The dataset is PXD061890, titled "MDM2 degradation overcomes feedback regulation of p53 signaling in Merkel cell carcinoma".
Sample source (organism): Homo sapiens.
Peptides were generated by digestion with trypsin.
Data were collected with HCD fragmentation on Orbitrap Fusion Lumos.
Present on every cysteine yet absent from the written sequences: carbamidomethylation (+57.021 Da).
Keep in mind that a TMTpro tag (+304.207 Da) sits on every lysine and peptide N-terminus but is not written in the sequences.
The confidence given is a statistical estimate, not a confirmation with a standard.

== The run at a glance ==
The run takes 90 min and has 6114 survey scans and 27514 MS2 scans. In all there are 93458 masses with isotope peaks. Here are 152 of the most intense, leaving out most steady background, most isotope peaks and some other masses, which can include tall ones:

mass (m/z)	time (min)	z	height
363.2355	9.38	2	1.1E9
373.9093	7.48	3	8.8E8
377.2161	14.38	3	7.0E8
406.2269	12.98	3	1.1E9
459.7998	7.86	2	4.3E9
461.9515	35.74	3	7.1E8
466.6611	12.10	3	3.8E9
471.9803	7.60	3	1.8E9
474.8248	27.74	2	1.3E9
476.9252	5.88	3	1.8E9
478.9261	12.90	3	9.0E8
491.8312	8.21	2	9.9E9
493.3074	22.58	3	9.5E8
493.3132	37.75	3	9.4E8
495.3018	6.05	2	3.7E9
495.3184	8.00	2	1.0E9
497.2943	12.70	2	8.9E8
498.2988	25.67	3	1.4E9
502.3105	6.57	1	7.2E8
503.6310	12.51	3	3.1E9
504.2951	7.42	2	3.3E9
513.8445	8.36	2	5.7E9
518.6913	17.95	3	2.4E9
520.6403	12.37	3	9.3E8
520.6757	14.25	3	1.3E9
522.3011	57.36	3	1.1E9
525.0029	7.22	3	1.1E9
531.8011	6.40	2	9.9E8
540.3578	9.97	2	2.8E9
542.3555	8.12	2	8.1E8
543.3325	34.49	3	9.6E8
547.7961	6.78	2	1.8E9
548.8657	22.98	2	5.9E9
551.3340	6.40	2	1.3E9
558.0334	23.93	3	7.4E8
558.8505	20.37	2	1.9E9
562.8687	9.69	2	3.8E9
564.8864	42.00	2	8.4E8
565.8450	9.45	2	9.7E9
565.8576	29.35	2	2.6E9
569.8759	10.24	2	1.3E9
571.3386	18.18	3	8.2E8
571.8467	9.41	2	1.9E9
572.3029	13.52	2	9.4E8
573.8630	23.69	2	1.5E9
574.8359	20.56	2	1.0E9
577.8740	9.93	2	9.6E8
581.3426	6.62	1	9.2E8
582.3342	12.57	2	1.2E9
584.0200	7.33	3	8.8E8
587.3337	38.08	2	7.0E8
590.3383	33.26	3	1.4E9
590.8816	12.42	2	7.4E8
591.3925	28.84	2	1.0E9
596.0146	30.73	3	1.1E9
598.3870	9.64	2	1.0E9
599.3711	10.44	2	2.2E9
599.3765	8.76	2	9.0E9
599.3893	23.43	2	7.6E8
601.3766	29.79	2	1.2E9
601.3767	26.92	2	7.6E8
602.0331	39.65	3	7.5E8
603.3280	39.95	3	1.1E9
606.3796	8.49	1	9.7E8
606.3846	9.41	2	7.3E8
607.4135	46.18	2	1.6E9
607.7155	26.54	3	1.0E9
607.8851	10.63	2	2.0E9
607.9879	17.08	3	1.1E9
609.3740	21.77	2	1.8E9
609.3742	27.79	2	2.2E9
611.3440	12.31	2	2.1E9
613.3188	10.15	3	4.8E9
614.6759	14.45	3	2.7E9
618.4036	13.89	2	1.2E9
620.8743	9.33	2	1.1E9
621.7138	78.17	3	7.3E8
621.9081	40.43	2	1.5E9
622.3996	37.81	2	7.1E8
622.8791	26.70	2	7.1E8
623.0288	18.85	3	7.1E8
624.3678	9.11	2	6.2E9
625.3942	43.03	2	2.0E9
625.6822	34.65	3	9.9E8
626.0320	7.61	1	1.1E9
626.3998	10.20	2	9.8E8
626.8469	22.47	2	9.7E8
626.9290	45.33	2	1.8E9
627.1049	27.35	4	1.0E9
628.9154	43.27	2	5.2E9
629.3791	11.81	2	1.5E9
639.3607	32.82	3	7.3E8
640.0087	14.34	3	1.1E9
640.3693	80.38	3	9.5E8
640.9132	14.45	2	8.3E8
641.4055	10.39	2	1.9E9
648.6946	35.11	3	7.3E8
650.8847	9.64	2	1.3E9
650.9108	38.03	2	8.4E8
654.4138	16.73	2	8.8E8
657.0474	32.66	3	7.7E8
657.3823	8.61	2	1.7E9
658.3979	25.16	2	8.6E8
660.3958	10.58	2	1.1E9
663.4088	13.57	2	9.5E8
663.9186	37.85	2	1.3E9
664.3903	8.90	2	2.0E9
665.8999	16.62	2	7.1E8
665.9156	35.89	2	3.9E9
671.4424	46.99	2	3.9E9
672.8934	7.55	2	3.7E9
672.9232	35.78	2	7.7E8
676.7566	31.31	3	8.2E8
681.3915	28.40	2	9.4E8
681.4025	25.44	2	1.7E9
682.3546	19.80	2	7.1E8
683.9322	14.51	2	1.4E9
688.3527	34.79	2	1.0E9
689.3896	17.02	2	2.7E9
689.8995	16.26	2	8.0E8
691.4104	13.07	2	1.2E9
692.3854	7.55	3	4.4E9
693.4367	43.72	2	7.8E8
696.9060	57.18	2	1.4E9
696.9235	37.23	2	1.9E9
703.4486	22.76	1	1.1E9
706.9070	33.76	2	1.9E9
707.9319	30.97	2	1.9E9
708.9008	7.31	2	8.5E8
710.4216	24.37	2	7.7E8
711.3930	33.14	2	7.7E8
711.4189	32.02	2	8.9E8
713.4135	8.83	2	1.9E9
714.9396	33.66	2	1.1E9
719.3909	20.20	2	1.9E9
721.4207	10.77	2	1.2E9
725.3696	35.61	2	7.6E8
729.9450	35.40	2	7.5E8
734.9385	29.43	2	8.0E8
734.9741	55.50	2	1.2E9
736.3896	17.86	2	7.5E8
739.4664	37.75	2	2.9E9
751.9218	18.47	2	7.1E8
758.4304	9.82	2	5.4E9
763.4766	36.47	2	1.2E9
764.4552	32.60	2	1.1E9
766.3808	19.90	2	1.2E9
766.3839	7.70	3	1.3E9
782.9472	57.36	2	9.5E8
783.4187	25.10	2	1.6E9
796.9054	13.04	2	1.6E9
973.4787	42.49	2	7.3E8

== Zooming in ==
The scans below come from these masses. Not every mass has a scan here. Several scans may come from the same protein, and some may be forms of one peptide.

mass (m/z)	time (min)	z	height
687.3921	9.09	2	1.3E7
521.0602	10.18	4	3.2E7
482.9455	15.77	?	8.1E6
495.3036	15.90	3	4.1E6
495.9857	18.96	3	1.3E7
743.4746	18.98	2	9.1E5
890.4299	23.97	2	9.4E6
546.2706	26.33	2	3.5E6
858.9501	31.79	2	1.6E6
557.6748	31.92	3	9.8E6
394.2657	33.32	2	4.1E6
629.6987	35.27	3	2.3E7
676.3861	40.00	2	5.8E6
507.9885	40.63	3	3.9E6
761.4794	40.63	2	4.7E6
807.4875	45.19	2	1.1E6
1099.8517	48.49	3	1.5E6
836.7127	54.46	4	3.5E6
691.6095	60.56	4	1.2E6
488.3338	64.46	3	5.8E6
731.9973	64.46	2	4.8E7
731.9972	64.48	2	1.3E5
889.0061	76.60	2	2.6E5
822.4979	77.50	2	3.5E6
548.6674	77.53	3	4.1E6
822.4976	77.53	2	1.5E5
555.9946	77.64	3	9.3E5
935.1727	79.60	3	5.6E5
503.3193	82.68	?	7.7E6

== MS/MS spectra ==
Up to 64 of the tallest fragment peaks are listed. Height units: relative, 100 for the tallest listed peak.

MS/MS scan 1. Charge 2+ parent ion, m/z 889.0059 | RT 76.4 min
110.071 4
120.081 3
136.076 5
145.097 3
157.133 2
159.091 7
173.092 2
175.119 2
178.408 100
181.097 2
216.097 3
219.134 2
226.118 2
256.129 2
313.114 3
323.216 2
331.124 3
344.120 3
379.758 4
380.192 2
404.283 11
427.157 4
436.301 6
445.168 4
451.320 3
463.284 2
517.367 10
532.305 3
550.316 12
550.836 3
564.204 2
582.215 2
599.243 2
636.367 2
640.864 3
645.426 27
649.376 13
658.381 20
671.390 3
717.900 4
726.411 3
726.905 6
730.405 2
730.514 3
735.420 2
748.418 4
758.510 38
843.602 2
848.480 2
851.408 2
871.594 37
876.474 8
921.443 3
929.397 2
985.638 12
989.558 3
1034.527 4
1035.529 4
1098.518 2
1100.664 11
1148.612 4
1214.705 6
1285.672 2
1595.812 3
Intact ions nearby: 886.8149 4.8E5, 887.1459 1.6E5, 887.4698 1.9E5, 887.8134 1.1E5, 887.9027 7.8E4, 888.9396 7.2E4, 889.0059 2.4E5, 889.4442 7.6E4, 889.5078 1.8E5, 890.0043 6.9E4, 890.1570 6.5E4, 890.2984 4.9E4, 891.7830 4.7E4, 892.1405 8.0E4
Sequence: VLQLINDNTATALS
Estimated confidence: 99%
Lower-ranked matches: -
Protein: Hypoxia up-regulated protein 1 (HYOU1, Q9Y4L1)
Explained peaks: 219.134 y2, 313.114 internal DNT-H2O, 331.124 internal DNT, 344.120 internal NDN, 404.283 b1, 445.168 internal NDNT, 517.367 b2, 645.426 b3, 730.514 a4, 758.510 b4, 843.602 a5, 871.594 b5, 985.638 b6, 1100.664 b7, 1214.705 b8

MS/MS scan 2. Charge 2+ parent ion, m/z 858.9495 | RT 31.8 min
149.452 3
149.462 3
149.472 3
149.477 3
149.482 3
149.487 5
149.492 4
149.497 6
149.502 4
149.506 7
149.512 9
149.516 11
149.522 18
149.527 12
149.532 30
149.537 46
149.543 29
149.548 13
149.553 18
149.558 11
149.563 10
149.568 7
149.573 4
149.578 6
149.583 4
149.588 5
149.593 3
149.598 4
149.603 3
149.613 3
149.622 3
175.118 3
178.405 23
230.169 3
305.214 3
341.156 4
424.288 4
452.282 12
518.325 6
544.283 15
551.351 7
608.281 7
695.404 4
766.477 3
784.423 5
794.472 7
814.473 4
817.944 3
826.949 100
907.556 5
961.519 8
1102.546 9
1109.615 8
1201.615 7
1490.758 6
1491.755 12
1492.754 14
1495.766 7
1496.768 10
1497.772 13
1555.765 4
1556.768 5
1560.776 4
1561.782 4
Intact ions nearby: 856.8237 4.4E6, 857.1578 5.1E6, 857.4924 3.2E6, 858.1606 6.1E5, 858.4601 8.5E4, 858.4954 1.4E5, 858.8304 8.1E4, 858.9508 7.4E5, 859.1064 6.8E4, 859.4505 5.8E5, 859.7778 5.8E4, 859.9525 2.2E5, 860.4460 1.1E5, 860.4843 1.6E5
Sequence: FVSGVLSDQM[+15.9949]SAR
Estimated confidence: 90%
Lower-ranked matches: -
Protein: Glucose-6-phosphate exchanger SLC37A4 (SLC37A4, O43826)
Explained peaks: 175.118 y1, 305.214 tag ion, 424.288 a1, 452.282 b1, 544.283 y5-CH4SO, 551.351 b2, 608.281 y5, 695.404 b4, 766.477 a5, 794.472 b5, 826.949 precursor-CH4SO++, 907.556 b6, 1102.546 y11-CH4SO, 1109.615 b8, 1201.615 y12-CH4SO

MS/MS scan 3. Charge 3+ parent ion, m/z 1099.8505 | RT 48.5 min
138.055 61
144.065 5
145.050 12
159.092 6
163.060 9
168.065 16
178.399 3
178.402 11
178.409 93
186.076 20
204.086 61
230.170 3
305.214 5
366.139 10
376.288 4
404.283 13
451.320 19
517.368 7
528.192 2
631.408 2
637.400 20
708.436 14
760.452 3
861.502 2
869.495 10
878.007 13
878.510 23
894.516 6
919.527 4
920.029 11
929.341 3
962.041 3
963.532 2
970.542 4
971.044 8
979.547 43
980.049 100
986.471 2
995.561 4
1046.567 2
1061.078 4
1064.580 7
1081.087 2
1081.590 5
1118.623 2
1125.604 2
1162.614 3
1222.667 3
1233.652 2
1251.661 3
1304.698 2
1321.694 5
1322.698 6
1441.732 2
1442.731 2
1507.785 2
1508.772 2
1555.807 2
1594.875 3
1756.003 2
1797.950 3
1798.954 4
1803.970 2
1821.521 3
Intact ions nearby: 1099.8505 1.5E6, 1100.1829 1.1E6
Sequence: VIN[+1540.5285]ETWAWK selected as M+2
Estimated confidence: 90%
Lower-ranked matches: -
Protein: Hypoxia up-regulated protein 1 (HYOU1, Q9Y4L1)
Explained peaks: 138.055 HexNAc fragment, 144.065 HexNAc fragment, 159.092 Imm-W, 168.065 HexNAc-2H2O, 186.076 HexNAc-H2O, 204.086 HexNAc, 305.214 tag ion, 366.139 HexHexNAc, 376.288 a1, 404.283 b1, 451.320 y1, 517.368 b2, 528.192 Hex2HexNAc, 631.408 b3, 637.400 y2, 708.436 y3, 760.452 b4, 861.502 b5, 878.007 Y0++, 878.510 Y0++ isotope, 894.516 y4, 979.547 Y1++, 980.049 Y1++ isotope, 995.561 y5, 1081.087 Y2++, 1081.590 Y2++ isotope, 1118.623 b7, 1304.698 b8

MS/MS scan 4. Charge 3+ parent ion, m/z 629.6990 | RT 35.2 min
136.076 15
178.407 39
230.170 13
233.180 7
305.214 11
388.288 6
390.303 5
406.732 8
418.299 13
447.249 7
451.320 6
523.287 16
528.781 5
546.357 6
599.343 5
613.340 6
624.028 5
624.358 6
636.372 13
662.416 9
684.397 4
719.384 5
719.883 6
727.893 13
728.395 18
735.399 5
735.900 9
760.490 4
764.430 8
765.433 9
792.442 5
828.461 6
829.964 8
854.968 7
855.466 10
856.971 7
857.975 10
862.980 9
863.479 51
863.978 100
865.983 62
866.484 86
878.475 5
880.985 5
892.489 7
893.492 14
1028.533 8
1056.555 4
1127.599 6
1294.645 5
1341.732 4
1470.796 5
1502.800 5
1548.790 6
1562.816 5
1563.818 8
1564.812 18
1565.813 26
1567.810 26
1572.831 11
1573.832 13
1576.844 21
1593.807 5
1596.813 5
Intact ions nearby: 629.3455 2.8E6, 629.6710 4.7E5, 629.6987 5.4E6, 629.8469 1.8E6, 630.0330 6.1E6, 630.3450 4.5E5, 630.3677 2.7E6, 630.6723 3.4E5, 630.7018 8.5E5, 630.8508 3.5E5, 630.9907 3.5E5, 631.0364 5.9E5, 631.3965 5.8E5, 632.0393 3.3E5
Sequence: LQTLVSEQPNK plus a sodium ion in place of a proton (+21.982 Da), site not determined
Estimated confidence: 40%
Lower-ranked matches: -
Protein: Kinectin (KTN1, Q86UP2), if the peptide is right
Explained peaks: 305.214 tag ion, 390.303 a1, 418.299 b1, 451.320 y1, 546.357 b2, 624.028 precursor-NH3+++, 624.358 precursor-NH3+++ isotope, 662.416 y3, 735.399 y10++, 760.490 b4, 1028.533 y6, 1127.599 y7, 1341.732 y9

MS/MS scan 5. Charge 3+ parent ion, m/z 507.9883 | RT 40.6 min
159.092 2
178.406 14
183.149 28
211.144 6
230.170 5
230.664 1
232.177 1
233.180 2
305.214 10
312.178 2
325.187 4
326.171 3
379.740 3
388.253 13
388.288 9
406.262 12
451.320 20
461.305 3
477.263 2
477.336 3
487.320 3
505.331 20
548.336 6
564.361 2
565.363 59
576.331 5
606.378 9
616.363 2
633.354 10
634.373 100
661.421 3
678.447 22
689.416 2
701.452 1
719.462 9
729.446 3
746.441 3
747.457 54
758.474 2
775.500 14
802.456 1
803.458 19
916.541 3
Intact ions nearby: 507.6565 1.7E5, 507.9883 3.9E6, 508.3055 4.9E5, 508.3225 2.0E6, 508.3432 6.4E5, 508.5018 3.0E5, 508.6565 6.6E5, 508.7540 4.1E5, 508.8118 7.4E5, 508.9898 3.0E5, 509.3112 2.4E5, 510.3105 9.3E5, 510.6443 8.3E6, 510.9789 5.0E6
Sequence: TVELPLNK
Estimated confidence: 99%
Lower-ranked matches: -
Protein: U3 small nucleolar RNA-associated protein 14 homolog A (UTP14A, Q9BVJ6)
Explained peaks: 183.149 internal LP-CO, 211.144 internal LP, 305.214 tag ion, 325.187 internal PLN, 379.740 y4-NH3++, 388.253 y4++, 406.262 b1, 451.320 y1, 477.336 a2, 487.320 b2-H2O, 505.331 b2, 548.336 y2-NH3, 565.363 y2, 606.378 a3, 616.363 b3-H2O, 634.373 b3, 661.421 y3-NH3, 678.447 y3, 719.462 a4, 729.446 b4-H2O, 747.457 b4, 758.474 y4-NH3, 775.500 y4

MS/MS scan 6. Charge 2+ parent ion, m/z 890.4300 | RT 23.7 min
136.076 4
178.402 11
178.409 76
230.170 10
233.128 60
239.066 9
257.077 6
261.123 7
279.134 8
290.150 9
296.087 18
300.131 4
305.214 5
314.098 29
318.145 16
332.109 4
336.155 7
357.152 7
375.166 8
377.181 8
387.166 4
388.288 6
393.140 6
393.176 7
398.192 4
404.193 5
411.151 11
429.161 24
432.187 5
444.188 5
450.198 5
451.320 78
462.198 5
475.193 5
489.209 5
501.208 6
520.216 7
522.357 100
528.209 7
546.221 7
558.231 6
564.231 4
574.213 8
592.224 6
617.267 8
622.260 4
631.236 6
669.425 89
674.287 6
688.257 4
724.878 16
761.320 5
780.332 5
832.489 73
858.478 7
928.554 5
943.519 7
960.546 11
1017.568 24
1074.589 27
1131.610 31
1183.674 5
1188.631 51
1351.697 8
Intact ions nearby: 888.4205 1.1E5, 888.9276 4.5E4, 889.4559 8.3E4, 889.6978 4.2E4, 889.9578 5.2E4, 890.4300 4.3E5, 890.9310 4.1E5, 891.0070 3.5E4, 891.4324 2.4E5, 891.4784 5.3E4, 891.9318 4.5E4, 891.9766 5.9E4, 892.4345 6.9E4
Sequence: no reliable match

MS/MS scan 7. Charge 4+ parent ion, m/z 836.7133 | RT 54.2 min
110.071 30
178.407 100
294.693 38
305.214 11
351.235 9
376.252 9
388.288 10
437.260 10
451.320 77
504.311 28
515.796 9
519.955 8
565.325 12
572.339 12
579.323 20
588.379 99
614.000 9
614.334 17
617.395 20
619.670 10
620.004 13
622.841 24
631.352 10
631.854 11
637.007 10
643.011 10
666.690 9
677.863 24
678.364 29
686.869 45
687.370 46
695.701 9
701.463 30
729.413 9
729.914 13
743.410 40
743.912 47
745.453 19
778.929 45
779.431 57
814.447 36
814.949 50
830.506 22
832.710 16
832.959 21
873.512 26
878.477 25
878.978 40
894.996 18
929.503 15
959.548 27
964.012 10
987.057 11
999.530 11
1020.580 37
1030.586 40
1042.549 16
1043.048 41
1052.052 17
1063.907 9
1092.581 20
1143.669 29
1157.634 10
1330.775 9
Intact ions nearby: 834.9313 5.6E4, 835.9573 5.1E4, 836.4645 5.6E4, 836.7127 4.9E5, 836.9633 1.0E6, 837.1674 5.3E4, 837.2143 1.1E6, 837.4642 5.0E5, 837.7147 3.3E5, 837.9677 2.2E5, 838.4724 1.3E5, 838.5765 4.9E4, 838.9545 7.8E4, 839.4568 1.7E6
Sequence: AQIQQFHSQIAAQTSASVLAEELHK
Estimated confidence: 99%
Lower-ranked matches: -
Protein: Kinectin (KTN1, Q86UP2)
Explained peaks: 110.071 Imm-H, 294.693 y2++, 305.214 tag ion, 351.235 y3++, 376.252 b1, 451.320 y1, 504.311 b2, 515.796 y6++, 572.339 y7++, 579.323 b7++, 588.379 y2, 617.395 b3, 622.841 b8++, 677.863 b9-H2O++, 678.364 b9-H2O++ isotope, 686.869 b9++, 687.370 b9++ isotope, 701.463 y3, 743.410 b10++, 743.912 b10++ isotope, 745.453 b4, 778.929 b11++, 779.431 b11++ isotope, 814.447 b12++, 814.949 b12++ isotope, 830.506 y4, 873.512 b5, 878.477 b13++, 878.978 b13++ isotope, 959.548 y5, 964.012 b15-NH3++, 999.530 b16-NH3++, 1020.580 b6, 1030.586 y6, 1042.549 b17-H2O++, 1043.048 b17-NH3++, 1092.581 b18-NH3++, 1143.669 y7, 1157.634 b7

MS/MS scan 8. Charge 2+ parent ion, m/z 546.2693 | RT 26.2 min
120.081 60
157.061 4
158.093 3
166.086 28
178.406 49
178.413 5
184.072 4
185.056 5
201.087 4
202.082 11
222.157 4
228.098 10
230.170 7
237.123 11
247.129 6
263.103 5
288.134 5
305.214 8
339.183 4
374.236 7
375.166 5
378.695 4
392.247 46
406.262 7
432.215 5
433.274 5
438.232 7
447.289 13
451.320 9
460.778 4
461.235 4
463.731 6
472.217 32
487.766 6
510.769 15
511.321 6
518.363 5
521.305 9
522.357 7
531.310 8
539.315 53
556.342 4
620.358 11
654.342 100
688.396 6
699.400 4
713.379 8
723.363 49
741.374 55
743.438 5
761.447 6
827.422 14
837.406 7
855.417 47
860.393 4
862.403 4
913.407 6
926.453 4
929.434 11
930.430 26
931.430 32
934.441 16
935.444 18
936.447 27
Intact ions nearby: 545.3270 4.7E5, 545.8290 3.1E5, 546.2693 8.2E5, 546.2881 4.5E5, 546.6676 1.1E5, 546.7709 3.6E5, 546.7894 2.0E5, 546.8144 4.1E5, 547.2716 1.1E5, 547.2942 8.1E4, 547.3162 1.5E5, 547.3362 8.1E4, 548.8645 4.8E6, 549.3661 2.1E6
Sequence: SFDSNAF
Estimated confidence: 99%
Lower-ranked matches: -
Protein: COMM domain-containing protein 3 (COMMD3, Q9UBI1)
Explained peaks: 120.081 Imm-F, 166.086 y1, 184.072 internal SN-H2O, 202.082 internal SN, 237.123 y2, 263.103 internal FD, 305.214 tag ion, 392.247 b1, 511.321 a2, 521.305 b2-H2O, 539.315 b2, 654.342 b3, 713.379 a4, 723.363 b4-H2O, 741.374 b4, 827.422 a5, 837.406 b5-H2O, 855.417 b5, 926.453 b6

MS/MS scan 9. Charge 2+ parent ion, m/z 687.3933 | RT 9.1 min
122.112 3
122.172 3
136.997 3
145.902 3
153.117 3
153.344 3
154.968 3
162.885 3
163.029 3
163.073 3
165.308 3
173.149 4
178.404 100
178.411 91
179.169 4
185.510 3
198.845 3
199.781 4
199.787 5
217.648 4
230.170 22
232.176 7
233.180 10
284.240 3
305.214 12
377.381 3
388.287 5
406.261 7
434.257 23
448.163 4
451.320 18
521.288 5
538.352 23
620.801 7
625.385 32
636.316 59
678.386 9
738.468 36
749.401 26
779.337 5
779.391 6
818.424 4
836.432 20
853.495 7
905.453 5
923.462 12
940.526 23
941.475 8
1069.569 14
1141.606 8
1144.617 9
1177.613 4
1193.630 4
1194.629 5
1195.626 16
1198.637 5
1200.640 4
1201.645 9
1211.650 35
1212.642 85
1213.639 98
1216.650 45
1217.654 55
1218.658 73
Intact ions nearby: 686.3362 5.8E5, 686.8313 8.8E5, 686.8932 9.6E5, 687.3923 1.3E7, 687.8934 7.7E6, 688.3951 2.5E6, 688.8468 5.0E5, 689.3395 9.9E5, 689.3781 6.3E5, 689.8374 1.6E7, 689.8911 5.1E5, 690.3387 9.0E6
Sequence: ESDLSSK
Estimated confidence: 99%
Lower-ranked matches: -
Protein: Kinectin (KTN1, Q86UP2)
Explained peaks: 305.214 tag ion, 406.261 a1, 434.257 b1, 451.320 y1, 521.288 b2, 538.352 y2, 625.385 y3, 636.316 b3, 678.386 precursor-H2O++, 738.468 y4, 749.401 b4, 818.424 b5-H2O, 836.432 b5, 853.495 y5, 905.453 b6-H2O, 923.462 b6, 940.526 y6

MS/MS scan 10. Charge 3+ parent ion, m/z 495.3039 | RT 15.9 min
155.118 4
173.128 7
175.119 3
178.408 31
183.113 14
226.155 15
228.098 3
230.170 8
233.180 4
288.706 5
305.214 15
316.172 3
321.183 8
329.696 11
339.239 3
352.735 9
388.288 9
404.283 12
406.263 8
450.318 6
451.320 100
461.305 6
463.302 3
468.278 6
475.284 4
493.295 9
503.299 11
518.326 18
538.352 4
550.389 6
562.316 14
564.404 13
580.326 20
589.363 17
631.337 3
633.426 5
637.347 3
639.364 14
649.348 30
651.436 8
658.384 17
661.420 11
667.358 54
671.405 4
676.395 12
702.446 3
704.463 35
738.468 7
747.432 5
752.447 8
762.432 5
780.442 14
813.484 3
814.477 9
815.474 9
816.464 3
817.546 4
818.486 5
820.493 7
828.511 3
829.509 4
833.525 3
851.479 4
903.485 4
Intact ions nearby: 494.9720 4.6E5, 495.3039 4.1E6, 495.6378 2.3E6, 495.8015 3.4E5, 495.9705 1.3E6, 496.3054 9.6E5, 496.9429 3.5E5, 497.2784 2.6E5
Sequence: TSSSLAT[-18.0106]VK
Estimated confidence: 90%
Lower-ranked matches: -
Protein: U3 small nucleolar RNA-associated protein 14 homolog A (UTP14A, Q9BVJ6) (or a close relative)
Explained peaks: 155.118 internal T[-18.0106]V-CO, 183.113 internal T[-18.0106]V, 305.214 tag ion, 352.735 y4++, 406.263 b1, 451.320 y1, 475.284 b2-H2O, 493.295 b2, 550.389 y2, 562.316 b3-H2O, 580.326 b3, 633.426 y3, 639.364 a4, 649.348 b4-H2O, 667.358 b4, 704.463 y4, 752.447 a5, 762.432 b5-H2O, 780.442 b5, 817.546 y5, 851.479 b6

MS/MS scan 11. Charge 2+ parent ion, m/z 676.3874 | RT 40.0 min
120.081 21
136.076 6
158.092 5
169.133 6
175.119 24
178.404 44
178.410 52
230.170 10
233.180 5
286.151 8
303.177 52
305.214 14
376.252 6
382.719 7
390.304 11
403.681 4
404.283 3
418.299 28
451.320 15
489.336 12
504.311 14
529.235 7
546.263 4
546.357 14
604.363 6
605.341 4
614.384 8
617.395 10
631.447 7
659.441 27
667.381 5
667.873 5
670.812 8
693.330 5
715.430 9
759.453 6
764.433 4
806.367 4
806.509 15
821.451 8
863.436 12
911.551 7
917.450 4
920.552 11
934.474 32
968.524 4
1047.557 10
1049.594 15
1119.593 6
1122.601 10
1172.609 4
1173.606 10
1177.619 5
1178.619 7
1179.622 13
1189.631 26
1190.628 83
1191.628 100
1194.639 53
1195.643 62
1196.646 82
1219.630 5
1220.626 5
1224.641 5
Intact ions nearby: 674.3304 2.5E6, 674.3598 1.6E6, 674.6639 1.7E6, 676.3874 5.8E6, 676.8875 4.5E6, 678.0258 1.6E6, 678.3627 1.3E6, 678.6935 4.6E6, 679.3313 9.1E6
Sequence: LAGLFNEQR
Estimated confidence: 99%
Lower-ranked matches: -
Protein: Hypoxia up-regulated protein 1 (HYOU1, Q9Y4L1)
Explained peaks: 120.081 Imm-F, 158.092 y1-NH3, 175.119 y1, 286.151 y2-NH3, 303.177 y2, 305.214 tag ion, 390.304 a1, 418.299 b1, 489.336 b2, 529.235 y4-NH3, 546.263 y4, 546.357 b3, 631.447 a4, 659.441 b4, 667.381 precursor-H2O++, 667.873 precursor-NH3++, 693.330 y5, 806.509 b5, 863.436 y7, 917.450 y8-NH3, 920.552 b6, 934.474 y8, 1049.594 b7

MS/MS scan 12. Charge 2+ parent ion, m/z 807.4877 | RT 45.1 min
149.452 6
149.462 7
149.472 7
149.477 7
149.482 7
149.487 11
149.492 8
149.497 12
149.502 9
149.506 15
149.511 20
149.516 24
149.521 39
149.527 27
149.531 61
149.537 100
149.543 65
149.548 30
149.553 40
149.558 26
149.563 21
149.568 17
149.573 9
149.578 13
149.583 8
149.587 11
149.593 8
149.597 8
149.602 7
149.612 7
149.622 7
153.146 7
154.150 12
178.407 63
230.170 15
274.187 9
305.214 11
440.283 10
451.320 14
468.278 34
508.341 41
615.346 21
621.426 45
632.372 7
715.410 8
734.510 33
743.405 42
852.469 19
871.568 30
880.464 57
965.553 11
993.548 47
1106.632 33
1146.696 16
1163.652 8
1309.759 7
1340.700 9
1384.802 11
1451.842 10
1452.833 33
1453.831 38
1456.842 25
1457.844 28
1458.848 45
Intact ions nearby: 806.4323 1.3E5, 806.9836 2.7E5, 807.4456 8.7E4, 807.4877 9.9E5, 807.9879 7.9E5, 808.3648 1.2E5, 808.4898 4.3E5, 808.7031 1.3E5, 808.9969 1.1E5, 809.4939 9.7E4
Sequence: YFQHLLGK
Estimated confidence: 99%
Lower-ranked matches: -
Protein: Hypoxia up-regulated protein 1 (HYOU1, Q9Y4L1)
Explained peaks: 305.214 tag ion, 440.283 a1, 451.320 y1, 468.278 b1, 508.341 y2, 615.346 b2, 621.426 y3, 715.410 a3, 734.510 y4, 743.405 b3, 852.469 a4, 871.568 y5, 880.464 b4, 965.553 a5, 993.548 b5, 1106.632 b6, 1146.696 y7, 1163.652 b7

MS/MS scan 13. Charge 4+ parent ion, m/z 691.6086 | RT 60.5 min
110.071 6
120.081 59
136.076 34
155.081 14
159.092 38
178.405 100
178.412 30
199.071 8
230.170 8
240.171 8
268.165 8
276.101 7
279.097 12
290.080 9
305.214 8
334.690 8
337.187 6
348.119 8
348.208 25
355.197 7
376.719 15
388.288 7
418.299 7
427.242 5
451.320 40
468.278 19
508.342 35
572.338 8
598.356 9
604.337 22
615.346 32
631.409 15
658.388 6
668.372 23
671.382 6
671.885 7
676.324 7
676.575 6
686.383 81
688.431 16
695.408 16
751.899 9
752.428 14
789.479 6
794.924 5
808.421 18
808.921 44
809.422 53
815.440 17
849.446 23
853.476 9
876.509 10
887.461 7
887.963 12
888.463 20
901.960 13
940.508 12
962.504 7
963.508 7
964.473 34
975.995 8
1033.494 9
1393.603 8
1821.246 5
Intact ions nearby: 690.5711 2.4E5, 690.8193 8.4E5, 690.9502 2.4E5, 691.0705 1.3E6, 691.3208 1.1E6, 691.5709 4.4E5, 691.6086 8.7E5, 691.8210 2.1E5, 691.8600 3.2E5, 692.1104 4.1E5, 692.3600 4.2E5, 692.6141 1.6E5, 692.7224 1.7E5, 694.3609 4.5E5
Sequence: LHTGERPFVCNWFFCGK
Estimated confidence: 98%
Lower-ranked matches: -
Protein: Transcription factor Sp2 (SP2, Q02086)
Explained peaks: 110.071 Imm-H, 120.081 Imm-F, 159.092 Imm-W, 305.214 tag ion, 334.690 y3++, 348.208 b4-H2O++, 418.299 b1, 451.320 y1, 508.342 y2, 668.372 y3, 671.382 b9++, 671.885 b9++ isotope, 808.421 b11++, 815.440 y4, 962.504 y5, 963.508 y5 isotope
Probable co-eluting peptide: YFAYDCEASFPGISTGPM[+15.9949]K, 4+, precursor 692.09. Ions: 598.356 y2, 615.346 b2, 686.383 b3, 695.408 y3, 752.428 y4, 849.446 b4, 853.476 y5, 940.508 y6, 964.473 b5

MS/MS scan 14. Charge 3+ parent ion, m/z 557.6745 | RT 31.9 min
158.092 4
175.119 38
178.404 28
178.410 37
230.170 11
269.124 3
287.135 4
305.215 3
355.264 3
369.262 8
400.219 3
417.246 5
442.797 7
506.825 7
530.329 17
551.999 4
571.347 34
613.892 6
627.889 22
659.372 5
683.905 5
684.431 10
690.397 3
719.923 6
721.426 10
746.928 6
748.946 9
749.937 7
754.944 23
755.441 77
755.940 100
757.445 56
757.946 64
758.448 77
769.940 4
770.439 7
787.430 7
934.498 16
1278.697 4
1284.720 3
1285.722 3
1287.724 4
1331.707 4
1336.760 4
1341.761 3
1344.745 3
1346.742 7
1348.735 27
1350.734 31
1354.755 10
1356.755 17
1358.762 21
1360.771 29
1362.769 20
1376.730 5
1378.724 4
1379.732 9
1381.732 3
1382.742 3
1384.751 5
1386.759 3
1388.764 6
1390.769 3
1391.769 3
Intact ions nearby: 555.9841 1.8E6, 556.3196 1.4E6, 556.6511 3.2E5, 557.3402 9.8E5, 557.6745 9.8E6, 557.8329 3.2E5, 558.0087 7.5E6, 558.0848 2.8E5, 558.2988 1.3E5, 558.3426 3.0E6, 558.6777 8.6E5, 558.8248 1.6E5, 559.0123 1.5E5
Sequence: KFQEILER
Estimated confidence: 99%
Lower-ranked matches: -
Protein: T-complex protein 11-like protein 1 (TCP11L1, Q9NUJ3)
Explained peaks: 158.092 y1-NH3, 175.119 y1, 287.135 y2-NH3, 305.215 tag ion, 369.262 b1++, 400.219 y3-NH3, 417.246 y3, 442.797 b2++, 506.825 b3++, 530.329 y4, 551.999 precursor-NH3+++, 571.347 b4++, 627.889 b5++, 659.372 y5, 684.431 b6++, 748.946 b7++, 787.430 y6, 934.498 y7

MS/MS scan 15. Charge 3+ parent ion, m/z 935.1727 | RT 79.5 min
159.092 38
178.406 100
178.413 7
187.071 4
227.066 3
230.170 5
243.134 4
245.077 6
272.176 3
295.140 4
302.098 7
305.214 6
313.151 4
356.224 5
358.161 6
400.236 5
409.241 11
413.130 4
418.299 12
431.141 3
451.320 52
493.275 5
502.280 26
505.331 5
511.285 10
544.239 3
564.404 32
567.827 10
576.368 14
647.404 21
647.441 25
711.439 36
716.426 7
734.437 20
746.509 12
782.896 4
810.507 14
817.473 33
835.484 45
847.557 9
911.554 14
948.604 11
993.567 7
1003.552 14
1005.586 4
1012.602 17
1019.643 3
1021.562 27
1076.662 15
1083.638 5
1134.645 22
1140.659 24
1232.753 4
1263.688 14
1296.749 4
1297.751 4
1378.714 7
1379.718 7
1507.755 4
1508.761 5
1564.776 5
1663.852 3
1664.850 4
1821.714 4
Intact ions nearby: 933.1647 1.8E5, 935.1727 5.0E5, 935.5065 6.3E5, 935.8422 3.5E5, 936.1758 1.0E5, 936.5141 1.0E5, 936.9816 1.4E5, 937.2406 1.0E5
Sequence: LSAASTWLEDEGVGATTVM[+15.9949]LK
Estimated confidence: 99%
Lower-ranked matches: -
Protein: Hypoxia up-regulated protein 1 (HYOU1, Q9Y4L1)
Explained peaks: 159.092 Imm-W, 187.071 internal EG, 227.066 internal ED-H2O, 243.134 internal LE, 245.077 internal ED, 302.098 internal DEG, 305.214 tag ion, 356.224 y3++, 358.161 internal LED, 418.299 b1, 431.141 internal EDEG, 451.320 y1, 505.331 b2, 544.239 internal WLED, 564.404 y2, 576.368 b3, 647.404 b4, 647.441 y3-CH4SO, 711.439 y3, 716.426 b5-H2O, 734.437 b5, 746.509 y4-CH4SO, 810.507 y4, 817.473 b6-H2O, 835.484 b6, 847.557 y5-CH4SO, 911.554 y5, 948.604 y6-CH4SO, 993.567 a7, 1003.552 b7-H2O, 1012.602 y6, 1019.643 y7-CH4SO, 1021.562 b7, 1076.662 y8-CH4SO, 1083.638 y7, 1134.645 b8, 1140.659 y8, 1232.753 y10-CH4SO, 1263.688 b9, 1296.749 y10, 1297.751 y10 isotope, 1378.714 b10, 1379.718 b10 isotope, 1507.755 b11, 1508.761 b11 isotope, 1564.776 b12, 1663.852 b13, 1664.850 b13 isotope

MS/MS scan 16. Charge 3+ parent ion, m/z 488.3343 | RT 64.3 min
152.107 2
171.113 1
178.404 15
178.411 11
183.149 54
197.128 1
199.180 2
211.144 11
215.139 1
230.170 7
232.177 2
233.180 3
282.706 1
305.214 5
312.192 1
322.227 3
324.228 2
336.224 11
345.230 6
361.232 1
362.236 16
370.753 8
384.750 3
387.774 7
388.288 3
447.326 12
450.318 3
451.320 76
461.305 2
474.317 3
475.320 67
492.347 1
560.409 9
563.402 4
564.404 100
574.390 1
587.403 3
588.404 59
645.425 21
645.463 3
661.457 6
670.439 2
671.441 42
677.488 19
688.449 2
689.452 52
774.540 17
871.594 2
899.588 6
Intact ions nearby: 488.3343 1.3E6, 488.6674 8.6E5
Sequence: GLLTPIIK
Estimated confidence: 99%
Lower-ranked matches: -
Protein: Pyruvate dehydrogenase protein X component, mitochondrial (PDHX, O00330)
Explained peaks: 183.149 internal PI-CO, 197.128 internal LT-H2O, 211.144 internal PI, 215.139 internal LT, 282.706 y2++, 305.214 tag ion, 312.192 internal LTP, 324.228 internal PII, 362.236 b1, 387.774 y4++, 447.326 a2, 451.320 y1, 475.320 b2, 560.409 a3, 564.404 y2, 588.404 b3, 661.457 a4, 671.441 b4-H2O, 677.488 y3, 689.452 b4, 774.540 y4, 871.594 a6, 899.588 b6

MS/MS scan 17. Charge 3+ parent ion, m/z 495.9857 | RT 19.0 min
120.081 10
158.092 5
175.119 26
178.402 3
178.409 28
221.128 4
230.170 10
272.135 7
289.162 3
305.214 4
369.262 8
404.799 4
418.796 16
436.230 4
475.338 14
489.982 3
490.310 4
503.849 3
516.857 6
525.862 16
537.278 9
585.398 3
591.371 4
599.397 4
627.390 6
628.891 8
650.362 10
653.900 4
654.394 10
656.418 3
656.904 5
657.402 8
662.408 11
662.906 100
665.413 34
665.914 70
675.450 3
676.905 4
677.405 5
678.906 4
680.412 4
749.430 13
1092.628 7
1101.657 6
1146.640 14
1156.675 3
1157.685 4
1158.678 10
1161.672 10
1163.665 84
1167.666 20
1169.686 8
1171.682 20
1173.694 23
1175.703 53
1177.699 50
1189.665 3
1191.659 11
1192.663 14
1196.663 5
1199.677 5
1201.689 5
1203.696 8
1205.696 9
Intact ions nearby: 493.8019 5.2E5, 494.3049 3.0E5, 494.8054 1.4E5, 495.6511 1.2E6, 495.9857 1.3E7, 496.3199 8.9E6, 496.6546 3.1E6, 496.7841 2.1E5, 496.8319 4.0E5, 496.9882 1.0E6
Sequence: KVITFNR
Estimated confidence: 99%
Lower-ranked matches: -
Protein: Hypoxia up-regulated protein 1 (HYOU1, Q9Y4L1)
Explained peaks: 120.081 Imm-F, 158.092 y1-NH3, 175.119 y1, 272.135 y2-NH3, 289.162 y2, 305.214 tag ion, 369.262 b1++, 418.796 b2++, 436.230 y3, 475.338 b3++, 489.982 precursor-H2O+++, 490.310 precursor-NH3+++, 516.857 b4-H2O++, 525.862 b4++, 537.278 y4, 599.397 b5++, 650.362 y5, 656.418 b6++, 749.430 y6

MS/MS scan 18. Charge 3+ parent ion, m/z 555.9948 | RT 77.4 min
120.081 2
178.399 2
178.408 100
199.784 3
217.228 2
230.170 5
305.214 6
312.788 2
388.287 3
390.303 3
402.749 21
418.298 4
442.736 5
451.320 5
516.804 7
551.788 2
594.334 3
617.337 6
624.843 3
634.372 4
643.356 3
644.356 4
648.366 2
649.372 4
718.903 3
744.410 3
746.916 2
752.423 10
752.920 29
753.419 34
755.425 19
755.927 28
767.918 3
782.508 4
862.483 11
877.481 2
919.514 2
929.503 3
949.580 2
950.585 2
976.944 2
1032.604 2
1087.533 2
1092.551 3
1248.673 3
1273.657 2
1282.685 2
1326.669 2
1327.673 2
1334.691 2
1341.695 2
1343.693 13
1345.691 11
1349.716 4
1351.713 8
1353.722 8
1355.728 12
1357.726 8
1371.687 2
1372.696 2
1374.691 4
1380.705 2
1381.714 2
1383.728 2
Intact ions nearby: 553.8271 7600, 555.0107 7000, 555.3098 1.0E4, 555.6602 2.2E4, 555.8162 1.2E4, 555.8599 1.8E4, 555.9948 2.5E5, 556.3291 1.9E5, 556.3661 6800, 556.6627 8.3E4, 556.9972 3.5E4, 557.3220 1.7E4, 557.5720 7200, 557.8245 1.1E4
Sequence: ISELDAFLK, carrying a sodium ion in place of a proton (+21.982 Da) at an undetermined site
Estimated confidence: 40%
Lower-ranked matches: -
Protein: Proteasome activator complex subunit 1 (PSME1, Q06323), if the peptide is right
Explained peaks: 120.081 Imm-F, 305.214 tag ion, 390.303 a1, 418.298 b1, 451.320 y1, 516.804 y6++, 624.843 y8++, 634.372 b3, 782.508 y4, 919.514 y5, 1032.604 y6, 1248.673 y8

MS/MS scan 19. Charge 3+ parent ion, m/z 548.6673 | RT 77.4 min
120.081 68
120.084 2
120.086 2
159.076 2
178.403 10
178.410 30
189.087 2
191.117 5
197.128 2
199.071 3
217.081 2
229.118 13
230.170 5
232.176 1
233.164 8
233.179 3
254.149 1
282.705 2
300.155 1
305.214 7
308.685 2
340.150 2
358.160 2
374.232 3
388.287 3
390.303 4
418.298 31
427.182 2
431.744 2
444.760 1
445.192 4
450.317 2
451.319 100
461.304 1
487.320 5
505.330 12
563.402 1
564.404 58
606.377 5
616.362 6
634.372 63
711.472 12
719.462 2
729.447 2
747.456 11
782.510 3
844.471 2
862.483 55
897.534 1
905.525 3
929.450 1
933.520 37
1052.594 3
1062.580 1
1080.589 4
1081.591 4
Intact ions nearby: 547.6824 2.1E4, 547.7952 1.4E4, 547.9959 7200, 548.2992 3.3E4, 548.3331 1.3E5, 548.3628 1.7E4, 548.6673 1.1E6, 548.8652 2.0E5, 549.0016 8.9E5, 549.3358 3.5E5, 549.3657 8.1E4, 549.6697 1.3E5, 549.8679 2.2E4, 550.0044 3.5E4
Sequence: ISELDAFLK
Estimated confidence: 99%
Lower-ranked matches: -
Protein: Proteasome activator complex subunit 1 (PSME1, Q06323)
Explained peaks: 120.081 Imm-F, 189.087 internal SE-CO, 199.071 internal SE-H2O, 217.081 internal SE, 229.118 internal LD, 282.705 y2++, 300.155 internal LDA, 305.214 tag ion, 340.150 internal ELD-H2O, 358.160 internal ELD, 390.303 a1, 418.298 b1, 445.192 internal SELD, 451.319 y1, 487.320 b2-H2O, 505.330 b2, 564.404 y2, 606.377 a3, 616.362 b3-H2O, 634.372 b3, 711.472 y3, 719.462 a4, 729.447 b4-H2O, 747.456 b4, 782.510 y4, 844.471 b5-H2O, 862.483 b5, 897.534 y5, 905.525 a6, 933.520 b6, 1052.594 a7, 1062.580 b7-H2O, 1080.589 b7, 1081.591 b7 isotope

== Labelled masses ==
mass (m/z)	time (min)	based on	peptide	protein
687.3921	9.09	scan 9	ESDLSSK	KTN1
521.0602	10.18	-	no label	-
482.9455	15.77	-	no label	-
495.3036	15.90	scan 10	TSSSLAT[-18.0106]VK	UTP14A (or a close relative)
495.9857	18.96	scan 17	KVITFNR	HYOU1
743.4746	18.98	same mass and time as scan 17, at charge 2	KVITFNR	HYOU1
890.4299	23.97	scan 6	no label	-
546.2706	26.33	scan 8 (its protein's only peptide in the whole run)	SFDSNAF	COMMD3 (rests on one peptide)
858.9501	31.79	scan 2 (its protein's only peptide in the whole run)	FVSGVLSDQM[+15.9949]SAR	SLC37A4 (rests on one peptide)
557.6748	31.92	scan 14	KFQEILER	TCP11L1
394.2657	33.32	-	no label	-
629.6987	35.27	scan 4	LQTLVSEQPNK with a sodium ion in place of a proton (+21.982 Da); the site is not settled (only a guess)	KTN1, if the peptide is right
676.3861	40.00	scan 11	LAGLFNEQR	HYOU1
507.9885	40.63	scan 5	TVELPLNK	UTP14A
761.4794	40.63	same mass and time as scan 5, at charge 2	TVELPLNK	UTP14A
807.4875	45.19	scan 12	YFQHLLGK	HYOU1
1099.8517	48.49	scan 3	VIN[+1540.5285]ETWAWK selected as M+2	HYOU1
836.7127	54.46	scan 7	AQIQQFHSQIAAQTSASVLAEELHK	KTN1
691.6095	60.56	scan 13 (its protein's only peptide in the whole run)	LHTGERPFVCNWFFCGK	SP2 (rests on one peptide)
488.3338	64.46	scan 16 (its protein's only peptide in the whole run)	GLLTPIIK	PDHX (rests on one peptide)
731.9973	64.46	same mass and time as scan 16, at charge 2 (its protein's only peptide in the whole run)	GLLTPIIK	PDHX (rests on one peptide)
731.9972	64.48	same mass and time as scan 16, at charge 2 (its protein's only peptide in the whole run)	GLLTPIIK	PDHX (rests on one peptide)
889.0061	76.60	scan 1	VLQLINDNTATALS	HYOU1
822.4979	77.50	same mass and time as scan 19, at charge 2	ISELDAFLK	PSME1
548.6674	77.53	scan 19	ISELDAFLK	PSME1
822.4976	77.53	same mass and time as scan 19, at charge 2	ISELDAFLK	PSME1
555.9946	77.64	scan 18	ISELDAFLK, carrying a sodium ion in place of a proton (+21.982 Da) at an undetermined site (only a guess)	PSME1, if the peptide is right
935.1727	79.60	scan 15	LSAASTWLEDEGVGATTVM[+15.9949]LK	HYOU1
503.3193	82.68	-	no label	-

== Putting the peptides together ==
- Scans 1, 3, 11, 12, 15 and 17: 6 peptides of Hypoxia up-regulated protein 1 (HYOU1, Q9Y4L1). These scans cover residues 99-106, 199-212, 283-291, 480-486, 775-795 and 860-868 of its 999 residues.
- Scans 5 and 10: 2 peptides of U3 small nucleolar RNA-associated protein 14 homolog A (UTP14A, Q9BVJ6). These scans cover residues 96-104 and 115-122 of its 771 residues. 1 of the peptides could also come from a close relative.
- Scans 7 and 9: 2 peptides of Kinectin (KTN1, Q86UP2). These scans cover residues 583-607 and 953-959 of its 1357 residues. Scan 4 may belong here too.